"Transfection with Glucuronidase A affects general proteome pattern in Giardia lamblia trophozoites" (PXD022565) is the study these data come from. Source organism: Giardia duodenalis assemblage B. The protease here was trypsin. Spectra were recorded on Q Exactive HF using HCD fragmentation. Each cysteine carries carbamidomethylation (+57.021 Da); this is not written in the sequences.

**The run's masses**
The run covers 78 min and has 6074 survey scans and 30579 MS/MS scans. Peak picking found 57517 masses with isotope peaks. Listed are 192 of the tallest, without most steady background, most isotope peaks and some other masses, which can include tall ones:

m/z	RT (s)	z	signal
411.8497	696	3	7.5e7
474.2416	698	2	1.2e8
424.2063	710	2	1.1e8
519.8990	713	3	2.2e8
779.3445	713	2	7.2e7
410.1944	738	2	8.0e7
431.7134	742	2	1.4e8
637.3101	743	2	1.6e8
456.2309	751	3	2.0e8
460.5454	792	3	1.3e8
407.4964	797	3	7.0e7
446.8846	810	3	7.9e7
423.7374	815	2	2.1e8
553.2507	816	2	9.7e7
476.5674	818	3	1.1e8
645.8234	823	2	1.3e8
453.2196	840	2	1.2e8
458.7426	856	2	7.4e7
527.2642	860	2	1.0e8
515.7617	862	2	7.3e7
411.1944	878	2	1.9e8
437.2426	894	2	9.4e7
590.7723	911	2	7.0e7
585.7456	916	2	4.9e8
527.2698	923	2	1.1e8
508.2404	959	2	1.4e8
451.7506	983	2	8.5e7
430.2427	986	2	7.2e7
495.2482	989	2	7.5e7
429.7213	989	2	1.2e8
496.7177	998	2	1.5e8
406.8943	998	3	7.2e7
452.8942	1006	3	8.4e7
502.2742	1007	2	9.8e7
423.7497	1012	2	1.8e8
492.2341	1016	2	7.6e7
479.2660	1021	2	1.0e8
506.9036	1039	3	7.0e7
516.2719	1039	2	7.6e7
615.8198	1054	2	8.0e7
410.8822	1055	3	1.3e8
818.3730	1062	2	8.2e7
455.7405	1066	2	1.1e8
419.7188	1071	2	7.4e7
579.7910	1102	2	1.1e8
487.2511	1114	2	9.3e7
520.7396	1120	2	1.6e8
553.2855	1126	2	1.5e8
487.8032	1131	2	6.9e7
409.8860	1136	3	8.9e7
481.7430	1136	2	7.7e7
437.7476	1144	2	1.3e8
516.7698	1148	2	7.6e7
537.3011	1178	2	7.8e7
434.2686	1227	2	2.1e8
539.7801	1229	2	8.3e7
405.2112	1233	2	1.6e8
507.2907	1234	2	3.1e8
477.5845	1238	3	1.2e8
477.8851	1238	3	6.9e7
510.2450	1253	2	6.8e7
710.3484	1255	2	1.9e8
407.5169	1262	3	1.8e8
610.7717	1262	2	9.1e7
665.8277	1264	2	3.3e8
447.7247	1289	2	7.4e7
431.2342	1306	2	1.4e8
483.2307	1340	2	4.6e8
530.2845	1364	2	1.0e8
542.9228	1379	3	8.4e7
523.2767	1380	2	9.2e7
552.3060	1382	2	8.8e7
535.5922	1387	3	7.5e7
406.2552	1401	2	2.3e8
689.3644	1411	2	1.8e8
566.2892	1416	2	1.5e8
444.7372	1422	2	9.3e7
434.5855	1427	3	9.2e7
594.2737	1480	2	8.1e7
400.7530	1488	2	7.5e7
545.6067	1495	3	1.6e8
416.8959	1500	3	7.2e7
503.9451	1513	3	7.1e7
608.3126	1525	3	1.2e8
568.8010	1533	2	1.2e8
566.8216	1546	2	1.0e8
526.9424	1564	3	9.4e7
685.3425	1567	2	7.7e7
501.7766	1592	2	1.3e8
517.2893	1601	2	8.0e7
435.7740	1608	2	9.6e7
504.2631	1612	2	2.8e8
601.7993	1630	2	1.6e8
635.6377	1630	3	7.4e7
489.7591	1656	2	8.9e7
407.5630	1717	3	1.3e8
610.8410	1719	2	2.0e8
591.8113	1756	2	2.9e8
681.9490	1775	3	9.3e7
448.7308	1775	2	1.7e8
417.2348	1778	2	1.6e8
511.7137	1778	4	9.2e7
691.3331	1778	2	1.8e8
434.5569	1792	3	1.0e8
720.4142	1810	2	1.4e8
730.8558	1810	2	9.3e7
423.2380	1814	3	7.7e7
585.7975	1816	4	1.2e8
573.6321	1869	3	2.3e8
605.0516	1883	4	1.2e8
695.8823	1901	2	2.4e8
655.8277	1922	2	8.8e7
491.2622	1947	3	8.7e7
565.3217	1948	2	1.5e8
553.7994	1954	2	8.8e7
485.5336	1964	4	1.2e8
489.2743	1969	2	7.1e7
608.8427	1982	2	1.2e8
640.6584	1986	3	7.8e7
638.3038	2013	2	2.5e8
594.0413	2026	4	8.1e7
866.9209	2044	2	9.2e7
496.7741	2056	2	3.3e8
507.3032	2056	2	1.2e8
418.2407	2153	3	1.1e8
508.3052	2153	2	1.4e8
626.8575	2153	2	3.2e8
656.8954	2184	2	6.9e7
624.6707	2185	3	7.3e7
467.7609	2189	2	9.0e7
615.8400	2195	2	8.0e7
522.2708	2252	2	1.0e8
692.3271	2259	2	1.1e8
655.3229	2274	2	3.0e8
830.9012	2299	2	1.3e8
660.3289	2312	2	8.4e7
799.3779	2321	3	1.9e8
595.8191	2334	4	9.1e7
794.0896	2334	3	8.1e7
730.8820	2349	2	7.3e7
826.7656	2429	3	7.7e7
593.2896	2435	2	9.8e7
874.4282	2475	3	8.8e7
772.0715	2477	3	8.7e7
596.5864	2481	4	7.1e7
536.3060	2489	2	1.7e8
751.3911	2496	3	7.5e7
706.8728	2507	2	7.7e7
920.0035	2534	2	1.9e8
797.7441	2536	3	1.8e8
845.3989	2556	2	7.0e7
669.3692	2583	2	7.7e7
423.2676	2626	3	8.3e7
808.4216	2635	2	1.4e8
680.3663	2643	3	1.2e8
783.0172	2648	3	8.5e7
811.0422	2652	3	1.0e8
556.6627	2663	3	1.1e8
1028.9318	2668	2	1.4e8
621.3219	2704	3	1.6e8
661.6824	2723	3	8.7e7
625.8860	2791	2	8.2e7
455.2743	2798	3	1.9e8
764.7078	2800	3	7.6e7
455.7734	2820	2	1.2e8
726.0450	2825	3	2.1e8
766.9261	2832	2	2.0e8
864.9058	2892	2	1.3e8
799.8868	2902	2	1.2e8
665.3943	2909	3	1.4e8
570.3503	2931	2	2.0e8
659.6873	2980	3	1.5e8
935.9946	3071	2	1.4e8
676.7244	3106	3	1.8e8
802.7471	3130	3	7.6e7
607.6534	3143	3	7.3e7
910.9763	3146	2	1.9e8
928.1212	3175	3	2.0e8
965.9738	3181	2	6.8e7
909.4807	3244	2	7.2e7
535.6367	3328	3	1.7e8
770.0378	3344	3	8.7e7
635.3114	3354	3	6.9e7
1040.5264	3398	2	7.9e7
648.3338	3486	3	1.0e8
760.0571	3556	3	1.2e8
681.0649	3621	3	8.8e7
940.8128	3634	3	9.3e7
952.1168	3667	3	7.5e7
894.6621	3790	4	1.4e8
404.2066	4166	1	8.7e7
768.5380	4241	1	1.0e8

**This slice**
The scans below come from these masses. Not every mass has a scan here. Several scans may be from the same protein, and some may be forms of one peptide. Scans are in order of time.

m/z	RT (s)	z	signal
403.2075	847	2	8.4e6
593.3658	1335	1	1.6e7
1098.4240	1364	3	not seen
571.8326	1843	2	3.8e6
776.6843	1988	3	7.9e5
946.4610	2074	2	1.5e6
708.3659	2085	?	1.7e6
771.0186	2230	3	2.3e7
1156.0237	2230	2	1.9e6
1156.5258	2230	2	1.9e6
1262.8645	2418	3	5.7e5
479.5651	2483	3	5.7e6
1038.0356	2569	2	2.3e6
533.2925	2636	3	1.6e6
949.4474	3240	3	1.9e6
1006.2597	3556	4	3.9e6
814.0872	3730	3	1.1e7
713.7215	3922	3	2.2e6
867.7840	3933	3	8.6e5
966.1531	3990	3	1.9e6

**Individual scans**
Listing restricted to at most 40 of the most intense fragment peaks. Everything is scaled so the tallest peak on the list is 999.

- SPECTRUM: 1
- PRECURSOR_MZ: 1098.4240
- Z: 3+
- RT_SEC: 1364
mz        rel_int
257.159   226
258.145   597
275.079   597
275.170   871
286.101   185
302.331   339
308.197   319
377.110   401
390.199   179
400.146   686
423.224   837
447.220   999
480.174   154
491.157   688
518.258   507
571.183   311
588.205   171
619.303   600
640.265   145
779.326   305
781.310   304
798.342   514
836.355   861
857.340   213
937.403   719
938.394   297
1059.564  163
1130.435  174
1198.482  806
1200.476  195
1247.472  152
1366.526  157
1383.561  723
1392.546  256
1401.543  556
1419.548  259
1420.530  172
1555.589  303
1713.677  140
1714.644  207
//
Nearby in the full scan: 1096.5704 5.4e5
Marked peaks:
257.16: y2-H2O
258.15: y2-NH3
275.08: internal CN
275.17: y2
308.20: internal PPI
377.11: b3
390.20: y3
423.22: internal PPID
447.22: y4
491.16: b4
518.26: y5
571.18: b5-NH3
588.21: b5
619.30: y6
779.33: y7
781.31: b7-NH3
798.34: b7
836.36: y8
857.34: y17 2+
937.40: y9
1130.44: b10
1198.48: y11
1366.53: y13-NH3
1383.56: y13
1392.55: y27-H2O 2+
1401.54: y27 2+
1555.59: y15
1713.68: y17
Likeliest peptide: TDCNPPIDGCSTCTGTGDGQTCTGCTAGDQK isolated at M+1
How sure: confident

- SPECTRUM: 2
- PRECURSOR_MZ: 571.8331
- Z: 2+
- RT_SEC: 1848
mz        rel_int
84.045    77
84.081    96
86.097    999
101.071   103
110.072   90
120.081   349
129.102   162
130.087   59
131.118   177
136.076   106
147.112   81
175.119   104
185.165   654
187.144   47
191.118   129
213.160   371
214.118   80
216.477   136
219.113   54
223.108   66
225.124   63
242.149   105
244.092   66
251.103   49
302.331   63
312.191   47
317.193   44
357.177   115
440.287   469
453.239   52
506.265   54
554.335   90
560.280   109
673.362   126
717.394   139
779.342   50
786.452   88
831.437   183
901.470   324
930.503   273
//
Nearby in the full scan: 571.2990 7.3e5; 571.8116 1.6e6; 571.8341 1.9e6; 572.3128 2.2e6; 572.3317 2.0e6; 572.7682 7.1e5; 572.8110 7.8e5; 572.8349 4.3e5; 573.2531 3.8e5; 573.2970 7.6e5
Marked peaks:
84.08: imm(K-NH3)
86.10: imm(L/I)
129.10: y1-H2O
130.09: y1-NH3
136.08: imm(Y)
147.11: y1
185.17: a2
213.16: b2
214.12: internal VN
440.29: y4
554.34: y5
717.39: y6
831.44: y7
930.50: y8
Likeliest peptide: LVVNYNPPVK
How sure: confident
Another precursor seems to contribute: LQDLLNEAAR (2+, m/z 571.81): y1 175.12, b2 242.15, y3 317.19, b3 357.18, y5 560.28, y6 673.36, y7 786.45, y8 901.47

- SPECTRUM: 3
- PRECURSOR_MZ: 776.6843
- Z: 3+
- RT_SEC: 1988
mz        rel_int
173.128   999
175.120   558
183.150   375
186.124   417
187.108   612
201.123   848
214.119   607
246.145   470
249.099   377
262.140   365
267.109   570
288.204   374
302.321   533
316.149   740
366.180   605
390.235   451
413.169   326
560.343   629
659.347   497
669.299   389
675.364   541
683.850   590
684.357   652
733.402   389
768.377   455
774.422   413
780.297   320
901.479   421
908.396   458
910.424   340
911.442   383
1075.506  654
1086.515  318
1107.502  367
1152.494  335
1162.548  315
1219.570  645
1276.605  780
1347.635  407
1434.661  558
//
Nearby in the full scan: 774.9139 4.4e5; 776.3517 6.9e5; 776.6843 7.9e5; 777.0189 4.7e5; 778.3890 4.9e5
Marked peaks:
173.13: a2
187.11: y3-NH3 2+
201.12: b2
262.14: y2
316.15: b3
390.24: y3
560.34: y5
675.36: y6
774.42: y7
780.30: b7
1075.51: y10
1107.50: y22 2+
1162.55: y11
1219.57: y12
1276.61: y13
1347.64: y14
1434.66: y15
Likeliest peptide: LSDMEGM(ox)LSAGGSGEDVDGLKDK isolated at M+1
How sure: tentative
Next best: LSDM(ox)EGMLSAGGSGEDVDGLKDK isolated at M+1, tentative
The doubt is over which residue is modified.

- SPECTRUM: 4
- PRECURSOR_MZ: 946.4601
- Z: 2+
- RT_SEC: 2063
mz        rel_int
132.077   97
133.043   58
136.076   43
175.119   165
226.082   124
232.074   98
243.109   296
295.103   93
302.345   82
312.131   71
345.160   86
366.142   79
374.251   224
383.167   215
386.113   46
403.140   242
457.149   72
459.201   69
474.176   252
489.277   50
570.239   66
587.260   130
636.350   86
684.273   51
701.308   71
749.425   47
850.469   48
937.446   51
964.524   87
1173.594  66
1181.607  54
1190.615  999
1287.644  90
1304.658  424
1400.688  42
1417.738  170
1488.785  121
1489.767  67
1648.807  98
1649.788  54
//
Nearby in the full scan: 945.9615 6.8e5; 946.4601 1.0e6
Marked peaks: no ion series assigned
Likeliest peptide: unidentified
Part of the spectrum fits: NQCALNPENTIFDAKR (2+, m/z 945.96): y1 175.12, b2 243.11, y3 374.25, b3 403.14, b4 474.18, y4 489.28, b5 587.26, y5 636.35, b6 701.31, y8 964.52, y10 1190.62, y11 1304.66, y12 1417.74, y13 1488.79, y14 1648.81

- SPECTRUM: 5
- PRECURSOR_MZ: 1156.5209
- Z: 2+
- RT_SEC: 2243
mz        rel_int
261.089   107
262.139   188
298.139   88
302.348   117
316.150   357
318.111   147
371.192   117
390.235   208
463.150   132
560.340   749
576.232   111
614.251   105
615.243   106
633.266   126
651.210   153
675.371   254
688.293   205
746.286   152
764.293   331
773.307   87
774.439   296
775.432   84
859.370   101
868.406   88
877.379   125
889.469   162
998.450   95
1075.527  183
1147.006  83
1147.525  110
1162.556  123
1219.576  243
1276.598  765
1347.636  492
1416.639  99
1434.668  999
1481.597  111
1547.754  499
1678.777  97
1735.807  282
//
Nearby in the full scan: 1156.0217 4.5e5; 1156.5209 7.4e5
Marked peaks:
261.09: internal ME
262.14: y2
298.14: b3-H2O
316.15: b3
318.11: internal MEG
390.24: y3
463.15: internal SDME
560.34: y5
576.23: b5
615.24: b6-H2O
675.37: y6
746.29: b7-H2O
764.29: b7
774.44: y7
859.37: b8-H2O
868.41: y18 2+
877.38: b8
889.47: y8
998.45: y20 2+
1075.53: y10
1147.01: p-H2O 2+
1162.56: y11
1219.58: y12
1276.60: y13
1347.64: y14
1434.67: y15
1547.75: y16
1678.78: y17
1735.81: y18
Likeliest peptide: LSDMEGMLSAGGSGEDVDGLKDK isolated at M+1
How sure: confident

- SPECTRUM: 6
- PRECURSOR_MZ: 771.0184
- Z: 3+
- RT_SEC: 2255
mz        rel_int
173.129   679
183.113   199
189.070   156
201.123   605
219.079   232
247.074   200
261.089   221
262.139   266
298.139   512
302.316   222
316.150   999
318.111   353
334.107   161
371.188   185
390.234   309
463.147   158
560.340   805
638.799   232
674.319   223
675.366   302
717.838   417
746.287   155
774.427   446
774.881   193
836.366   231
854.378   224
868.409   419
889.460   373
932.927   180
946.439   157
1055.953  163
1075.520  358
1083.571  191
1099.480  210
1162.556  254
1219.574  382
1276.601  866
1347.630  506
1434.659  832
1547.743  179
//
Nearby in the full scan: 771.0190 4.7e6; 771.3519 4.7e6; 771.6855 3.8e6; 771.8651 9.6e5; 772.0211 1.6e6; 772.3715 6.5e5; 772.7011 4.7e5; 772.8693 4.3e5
Marked peaks:
173.13: a2
183.11: b2-H2O
189.07: internal GM
201.12: b2
219.08: internal DM-CO
247.07: internal DM
261.09: internal ME
262.14: y2
298.14: b3-H2O
316.15: b3
318.11: internal MEG
334.11: internal SDM
390.23: y3
463.15: internal SDME
560.34: y5
638.80: y13 2+
674.32: y14 2+
675.37: y6
717.84: y15 2+
746.29: b7-H2O
774.43: y7
868.41: y18 2+
889.46: y8
932.93: y19 2+
1055.95: y21 2+
1075.52: y10
1099.48: y22 2+
1162.56: y11
1219.57: y12
1276.60: y13
1347.63: y14
1434.66: y15
1547.74: y16
Likeliest peptide: LSDMEGMLSAGGSGEDVDGLKDK
How sure: confident

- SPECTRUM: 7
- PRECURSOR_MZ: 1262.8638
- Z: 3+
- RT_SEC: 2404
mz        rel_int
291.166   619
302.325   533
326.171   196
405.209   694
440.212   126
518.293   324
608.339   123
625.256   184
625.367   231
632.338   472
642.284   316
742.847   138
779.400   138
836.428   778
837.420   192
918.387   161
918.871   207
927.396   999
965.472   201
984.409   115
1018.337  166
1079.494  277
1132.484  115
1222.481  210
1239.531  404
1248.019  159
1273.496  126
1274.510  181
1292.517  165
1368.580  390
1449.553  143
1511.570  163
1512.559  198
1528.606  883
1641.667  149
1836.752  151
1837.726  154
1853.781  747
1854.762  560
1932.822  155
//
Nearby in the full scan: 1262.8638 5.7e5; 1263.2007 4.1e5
Marked peaks: no ion series assigned
Likeliest peptide: unknown

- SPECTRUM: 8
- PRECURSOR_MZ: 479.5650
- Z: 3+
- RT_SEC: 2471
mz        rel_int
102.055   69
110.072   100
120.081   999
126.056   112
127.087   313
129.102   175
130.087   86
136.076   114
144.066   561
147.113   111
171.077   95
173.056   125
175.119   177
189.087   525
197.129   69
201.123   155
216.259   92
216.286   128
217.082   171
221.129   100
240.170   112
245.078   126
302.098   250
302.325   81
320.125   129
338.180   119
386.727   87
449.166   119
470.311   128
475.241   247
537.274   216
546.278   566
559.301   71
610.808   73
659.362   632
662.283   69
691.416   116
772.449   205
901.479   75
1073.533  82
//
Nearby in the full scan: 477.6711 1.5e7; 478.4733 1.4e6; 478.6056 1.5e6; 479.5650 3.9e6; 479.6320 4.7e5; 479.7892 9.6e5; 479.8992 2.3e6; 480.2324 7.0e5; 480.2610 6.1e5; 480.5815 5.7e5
Marked peaks:
102.06: imm(E)
110.07: imm(H)
120.08: imm(F)
136.08: imm(Y)
173.06: internal GD
175.12: y1
189.09: a2
217.08: b2
245.08: internal DE
302.10: internal GDE
320.13: internal FGD
338.18: y2
386.73: y6 2+
449.17: internal FGDE
475.24: y3
537.27: y9 2+
546.28: y4
610.81: y10 2+
659.36: y5
772.45: y6
901.48: y7
1073.53: y9
Likeliest peptide: DTFGDEILAHYR
How sure: confident

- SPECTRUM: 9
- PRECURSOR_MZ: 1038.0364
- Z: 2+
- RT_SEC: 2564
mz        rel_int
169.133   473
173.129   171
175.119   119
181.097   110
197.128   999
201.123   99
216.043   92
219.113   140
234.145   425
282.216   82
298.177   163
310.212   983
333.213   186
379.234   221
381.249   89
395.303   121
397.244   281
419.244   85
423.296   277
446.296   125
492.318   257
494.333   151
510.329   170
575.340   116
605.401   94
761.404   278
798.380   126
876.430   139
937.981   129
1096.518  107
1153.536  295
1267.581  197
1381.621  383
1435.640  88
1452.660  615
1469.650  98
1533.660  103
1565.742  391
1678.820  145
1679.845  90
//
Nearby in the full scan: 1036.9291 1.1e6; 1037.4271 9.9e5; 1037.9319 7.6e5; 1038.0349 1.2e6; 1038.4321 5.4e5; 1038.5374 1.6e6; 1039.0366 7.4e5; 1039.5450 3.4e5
Marked peaks:
169.13: internal PV-CO
173.13: a2
197.13: internal PV
201.12: b2
234.15: y2
298.18: b3
310.21: internal IPV
333.21: y3
379.23: b4-H2O
397.24: b4
423.30: internal IPVI
446.30: y4
492.32: b5-H2O
494.33: internal PVIIA
510.33: b5
575.34: y5
605.40: b6-H2O
761.40: y7
876.43: y8
937.98: y18 2+
1096.52: y10
1153.54: y11
1267.58: y12
1381.62: y13
1435.64: y14-NH3
1452.66: y14
1565.74: y15
1678.82: y16
Likeliest peptide: SIPVIIANNGGYDGEELVSK
How sure: confident

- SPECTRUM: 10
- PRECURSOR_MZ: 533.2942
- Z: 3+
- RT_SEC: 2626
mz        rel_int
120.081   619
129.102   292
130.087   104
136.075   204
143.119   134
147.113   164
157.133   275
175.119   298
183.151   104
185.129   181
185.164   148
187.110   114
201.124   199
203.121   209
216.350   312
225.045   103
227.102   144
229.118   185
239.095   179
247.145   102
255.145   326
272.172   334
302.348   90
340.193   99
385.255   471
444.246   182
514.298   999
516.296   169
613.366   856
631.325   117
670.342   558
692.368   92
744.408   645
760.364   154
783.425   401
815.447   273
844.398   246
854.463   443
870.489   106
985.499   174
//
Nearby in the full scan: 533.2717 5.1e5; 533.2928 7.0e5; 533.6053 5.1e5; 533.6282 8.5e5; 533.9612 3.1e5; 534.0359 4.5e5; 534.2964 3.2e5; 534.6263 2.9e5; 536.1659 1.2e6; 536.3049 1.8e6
Marked peaks:
157.13: internal LA-CO
175.12: y1
185.13: internal LA
201.12: internal DI-CO
227.10: internal PE
229.12: internal DI
255.15: y2-NH3
272.17: y2
385.26: y3
444.25: b4
514.30: y4
613.37: y5
670.34: b6
744.41: y6
783.43: b7
815.45: y7
854.46: b8
985.50: b9
Likeliest peptide: KSDIPELAMVEIPR
How sure: confident

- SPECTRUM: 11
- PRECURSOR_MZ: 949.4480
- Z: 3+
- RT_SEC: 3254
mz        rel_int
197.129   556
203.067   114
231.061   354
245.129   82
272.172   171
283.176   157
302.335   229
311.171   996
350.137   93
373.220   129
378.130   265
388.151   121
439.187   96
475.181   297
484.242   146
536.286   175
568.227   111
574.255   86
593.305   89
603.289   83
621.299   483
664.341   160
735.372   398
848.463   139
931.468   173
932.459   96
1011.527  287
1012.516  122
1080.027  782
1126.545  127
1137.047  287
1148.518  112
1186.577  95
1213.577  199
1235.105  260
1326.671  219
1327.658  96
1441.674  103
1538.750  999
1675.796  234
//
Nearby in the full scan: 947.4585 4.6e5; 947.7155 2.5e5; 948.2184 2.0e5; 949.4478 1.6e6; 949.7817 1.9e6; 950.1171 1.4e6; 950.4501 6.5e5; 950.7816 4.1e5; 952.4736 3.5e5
Marked peaks:
197.13: internal PV
203.07: a2
231.06: b2
245.13: internal FP
272.17: y2
311.17: internal PVN
350.14: a3
373.22: y3
378.13: b3
475.18: b4
484.24: internal PGSLE
536.29: y4
574.26: b5
621.30: internal PGSLEH
664.34: y5
735.37: y6
848.46: y7
1011.53: y8
1080.03: y19 2+
1126.55: y9
1137.05: y20 2+
1186.58: y21 2+
1213.58: y10
1235.11: y22 2+
1326.67: y11
1538.75: y13
1675.80: y14
Likeliest peptide: DDFPVNPGSLEHPDLSDYLAQYTPR
How sure: confident

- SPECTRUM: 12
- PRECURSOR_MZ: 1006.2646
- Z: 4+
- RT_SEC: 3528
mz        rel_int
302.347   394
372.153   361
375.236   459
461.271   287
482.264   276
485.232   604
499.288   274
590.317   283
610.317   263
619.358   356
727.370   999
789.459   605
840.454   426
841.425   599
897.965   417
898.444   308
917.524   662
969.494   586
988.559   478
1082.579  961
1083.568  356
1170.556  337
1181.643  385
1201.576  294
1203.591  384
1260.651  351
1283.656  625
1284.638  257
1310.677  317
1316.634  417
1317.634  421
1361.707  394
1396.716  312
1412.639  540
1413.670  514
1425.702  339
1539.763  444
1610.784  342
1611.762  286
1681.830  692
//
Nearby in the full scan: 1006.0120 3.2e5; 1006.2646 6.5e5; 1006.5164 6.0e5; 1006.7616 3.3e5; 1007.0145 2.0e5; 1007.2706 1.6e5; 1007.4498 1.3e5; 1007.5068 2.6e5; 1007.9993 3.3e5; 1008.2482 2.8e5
Marked peaks:
461.27: y4
485.23: b4
590.32: y5
727.37: b6
840.45: y7
841.43: y15 2+
897.97: y16 2+
969.49: y8
1082.58: y9
1170.56: b10
1181.64: y10
1260.65: y33 3+
1283.66: b11
1310.68: y11
1396.72: b12
1425.70: y12
1539.76: y13
1610.78: y14
1681.83: y15
Likeliest peptide: LQNEIEEKDALLAQFNEQLIAANDEVLEIHESQVK isolated at M+1
How sure: leaning
Next best: LQNEIEEKDALLAQFN(deam)EQLIAANDEVLEIHESQVK, doubtful
Deamidation and a 13C precursor both add about 1 Da.

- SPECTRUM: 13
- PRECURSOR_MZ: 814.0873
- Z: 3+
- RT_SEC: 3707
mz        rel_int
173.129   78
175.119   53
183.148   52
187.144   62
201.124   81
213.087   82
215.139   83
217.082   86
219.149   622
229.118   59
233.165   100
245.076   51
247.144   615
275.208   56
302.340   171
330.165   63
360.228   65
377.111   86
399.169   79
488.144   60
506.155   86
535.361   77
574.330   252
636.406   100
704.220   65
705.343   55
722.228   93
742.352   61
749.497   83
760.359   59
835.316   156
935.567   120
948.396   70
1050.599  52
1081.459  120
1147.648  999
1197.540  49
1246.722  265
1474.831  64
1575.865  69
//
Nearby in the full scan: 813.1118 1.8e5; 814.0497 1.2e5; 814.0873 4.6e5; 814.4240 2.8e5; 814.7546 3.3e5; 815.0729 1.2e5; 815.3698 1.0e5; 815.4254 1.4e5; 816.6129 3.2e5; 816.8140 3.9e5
Marked peaks: no ion series assigned
Likeliest peptide: no peptide assigned

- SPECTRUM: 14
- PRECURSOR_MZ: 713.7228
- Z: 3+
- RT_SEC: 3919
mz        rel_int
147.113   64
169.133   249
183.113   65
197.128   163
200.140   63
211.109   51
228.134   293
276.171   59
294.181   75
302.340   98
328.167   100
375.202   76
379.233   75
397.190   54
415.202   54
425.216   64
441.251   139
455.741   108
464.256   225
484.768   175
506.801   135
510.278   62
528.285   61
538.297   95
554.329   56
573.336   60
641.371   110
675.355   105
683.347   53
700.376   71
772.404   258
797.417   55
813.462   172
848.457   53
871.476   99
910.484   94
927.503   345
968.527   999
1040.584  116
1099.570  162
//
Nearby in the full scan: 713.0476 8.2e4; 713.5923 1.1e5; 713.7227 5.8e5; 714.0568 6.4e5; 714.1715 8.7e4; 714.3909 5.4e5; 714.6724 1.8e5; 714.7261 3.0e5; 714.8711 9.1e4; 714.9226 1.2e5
Marked peaks:
147.11: y1
169.13: internal PV-CO
197.13: internal PV
200.14: a2
211.11: b2-NH3
228.13: b2
276.17: y2-H2O
294.18: y2
328.17: internal MPV
375.20: b3
415.20: internal PVMS
425.22: internal PVNN
441.25: y3
455.74: b8-NH3 2+
464.26: b8 2+
484.77: y8 2+
528.29: internal PVMSL
538.30: internal PVNNL
554.33: y4
641.37: y5
675.36: internal PVMSLF
772.40: y6
813.46: b7
871.48: y7
910.48: b8-NH3
927.50: b8
968.53: y8
1040.58: b9
1099.57: y9
Likeliest peptide: LNFKPVNNLMPVMSLFFK
How sure: confident

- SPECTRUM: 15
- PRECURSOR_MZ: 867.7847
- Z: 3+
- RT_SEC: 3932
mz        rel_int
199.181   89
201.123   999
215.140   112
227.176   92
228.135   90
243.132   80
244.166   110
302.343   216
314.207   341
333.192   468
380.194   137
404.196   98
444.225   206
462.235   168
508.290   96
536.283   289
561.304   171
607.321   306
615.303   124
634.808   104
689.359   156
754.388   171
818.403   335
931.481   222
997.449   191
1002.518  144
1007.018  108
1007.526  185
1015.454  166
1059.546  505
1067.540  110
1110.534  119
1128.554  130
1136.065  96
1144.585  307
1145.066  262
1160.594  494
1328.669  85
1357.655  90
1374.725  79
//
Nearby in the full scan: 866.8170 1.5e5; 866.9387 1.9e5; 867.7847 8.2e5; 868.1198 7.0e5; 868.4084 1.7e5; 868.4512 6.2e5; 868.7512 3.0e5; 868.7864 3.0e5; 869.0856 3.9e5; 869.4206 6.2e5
Marked peaks:
199.18: internal II-CO
201.12: b2
215.14: internal TL
227.18: internal II
228.14: internal QV
243.13: internal LE
314.21: b3
333.19: y2
380.19: internal PGPGA
444.23: y3-H2O
462.24: y3
561.30: y4
689.36: y5
818.40: y6
931.48: y7
1002.52: y8
1059.55: y9
1067.54: y20 2+
1136.07: y22-NH3 2+
1160.59: y10
1328.67: b14
1374.73: y12
Likeliest peptide: SIIPGPGAGVAFCTLTGALEQVEWK
How sure: confident

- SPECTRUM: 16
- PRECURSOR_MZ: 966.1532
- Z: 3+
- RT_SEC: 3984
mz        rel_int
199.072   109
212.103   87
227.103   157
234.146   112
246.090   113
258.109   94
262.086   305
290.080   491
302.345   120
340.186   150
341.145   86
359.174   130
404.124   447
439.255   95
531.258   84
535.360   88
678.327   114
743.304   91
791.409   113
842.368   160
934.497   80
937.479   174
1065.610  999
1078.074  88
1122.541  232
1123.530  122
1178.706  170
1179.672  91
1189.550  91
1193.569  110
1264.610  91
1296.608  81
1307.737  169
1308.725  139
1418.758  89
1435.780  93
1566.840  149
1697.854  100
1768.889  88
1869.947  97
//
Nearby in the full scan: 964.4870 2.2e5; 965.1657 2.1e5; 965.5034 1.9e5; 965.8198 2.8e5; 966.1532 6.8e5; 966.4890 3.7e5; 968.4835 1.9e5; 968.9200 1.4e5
Marked peaks:
212.10: internal NP
227.10: internal PE
258.11: internal QE
262.09: a2
290.08: b2
340.19: internal PEL
341.15: internal ENP
404.12: b3
439.26: internal PELV
531.26: internal PSQFA
535.36: y4
678.33: internal PSQFAF
743.30: b6
842.37: b7
1065.61: y9
1178.71: y10
1307.74: y11
1418.76: y12-NH3
1435.78: y12
1566.84: y13
1697.85: y14
1768.89: y15
1869.95: y16
Likeliest peptide: CENPELVLATAMMQEIPSQFAFIKK isolated at M+1
How sure: confident

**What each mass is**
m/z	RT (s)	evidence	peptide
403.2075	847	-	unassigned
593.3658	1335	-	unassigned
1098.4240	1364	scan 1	TDCNPPIDGCSTCTGTGDGQTCTGCTAGDQK isolated at M+1
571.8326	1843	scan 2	LVVNYNPPVK
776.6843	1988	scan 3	LSDMEGM(ox)LSAGGSGEDVDGLKDK isolated at M+1 (site uncertain)
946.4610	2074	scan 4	unassigned
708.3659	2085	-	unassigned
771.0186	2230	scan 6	LSDMEGMLSAGGSGEDVDGLKDK
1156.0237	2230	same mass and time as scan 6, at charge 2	LSDMEGMLSAGGSGEDVDGLKDK
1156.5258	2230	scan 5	LSDMEGMLSAGGSGEDVDGLKDK isolated at M+1
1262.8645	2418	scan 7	unassigned
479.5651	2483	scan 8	DTFGDEILAHYR
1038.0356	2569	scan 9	SIPVIIANNGGYDGEELVSK
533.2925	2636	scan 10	KSDIPELAMVEIPR
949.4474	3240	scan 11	DDFPVNPGSLEHPDLSDYLAQYTPR
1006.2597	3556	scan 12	LQNEIEEKDALLAQFNEQLIAANDEVLEIHESQVK isolated at M+1 (uncertain)
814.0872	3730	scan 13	unassigned
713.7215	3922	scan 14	LNFKPVNNLMPVMSLFFK
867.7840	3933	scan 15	SIIPGPGAGVAFCTLTGALEQVEWK
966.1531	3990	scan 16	CENPELVLATAMMQEIPSQFAFIKK isolated at M+1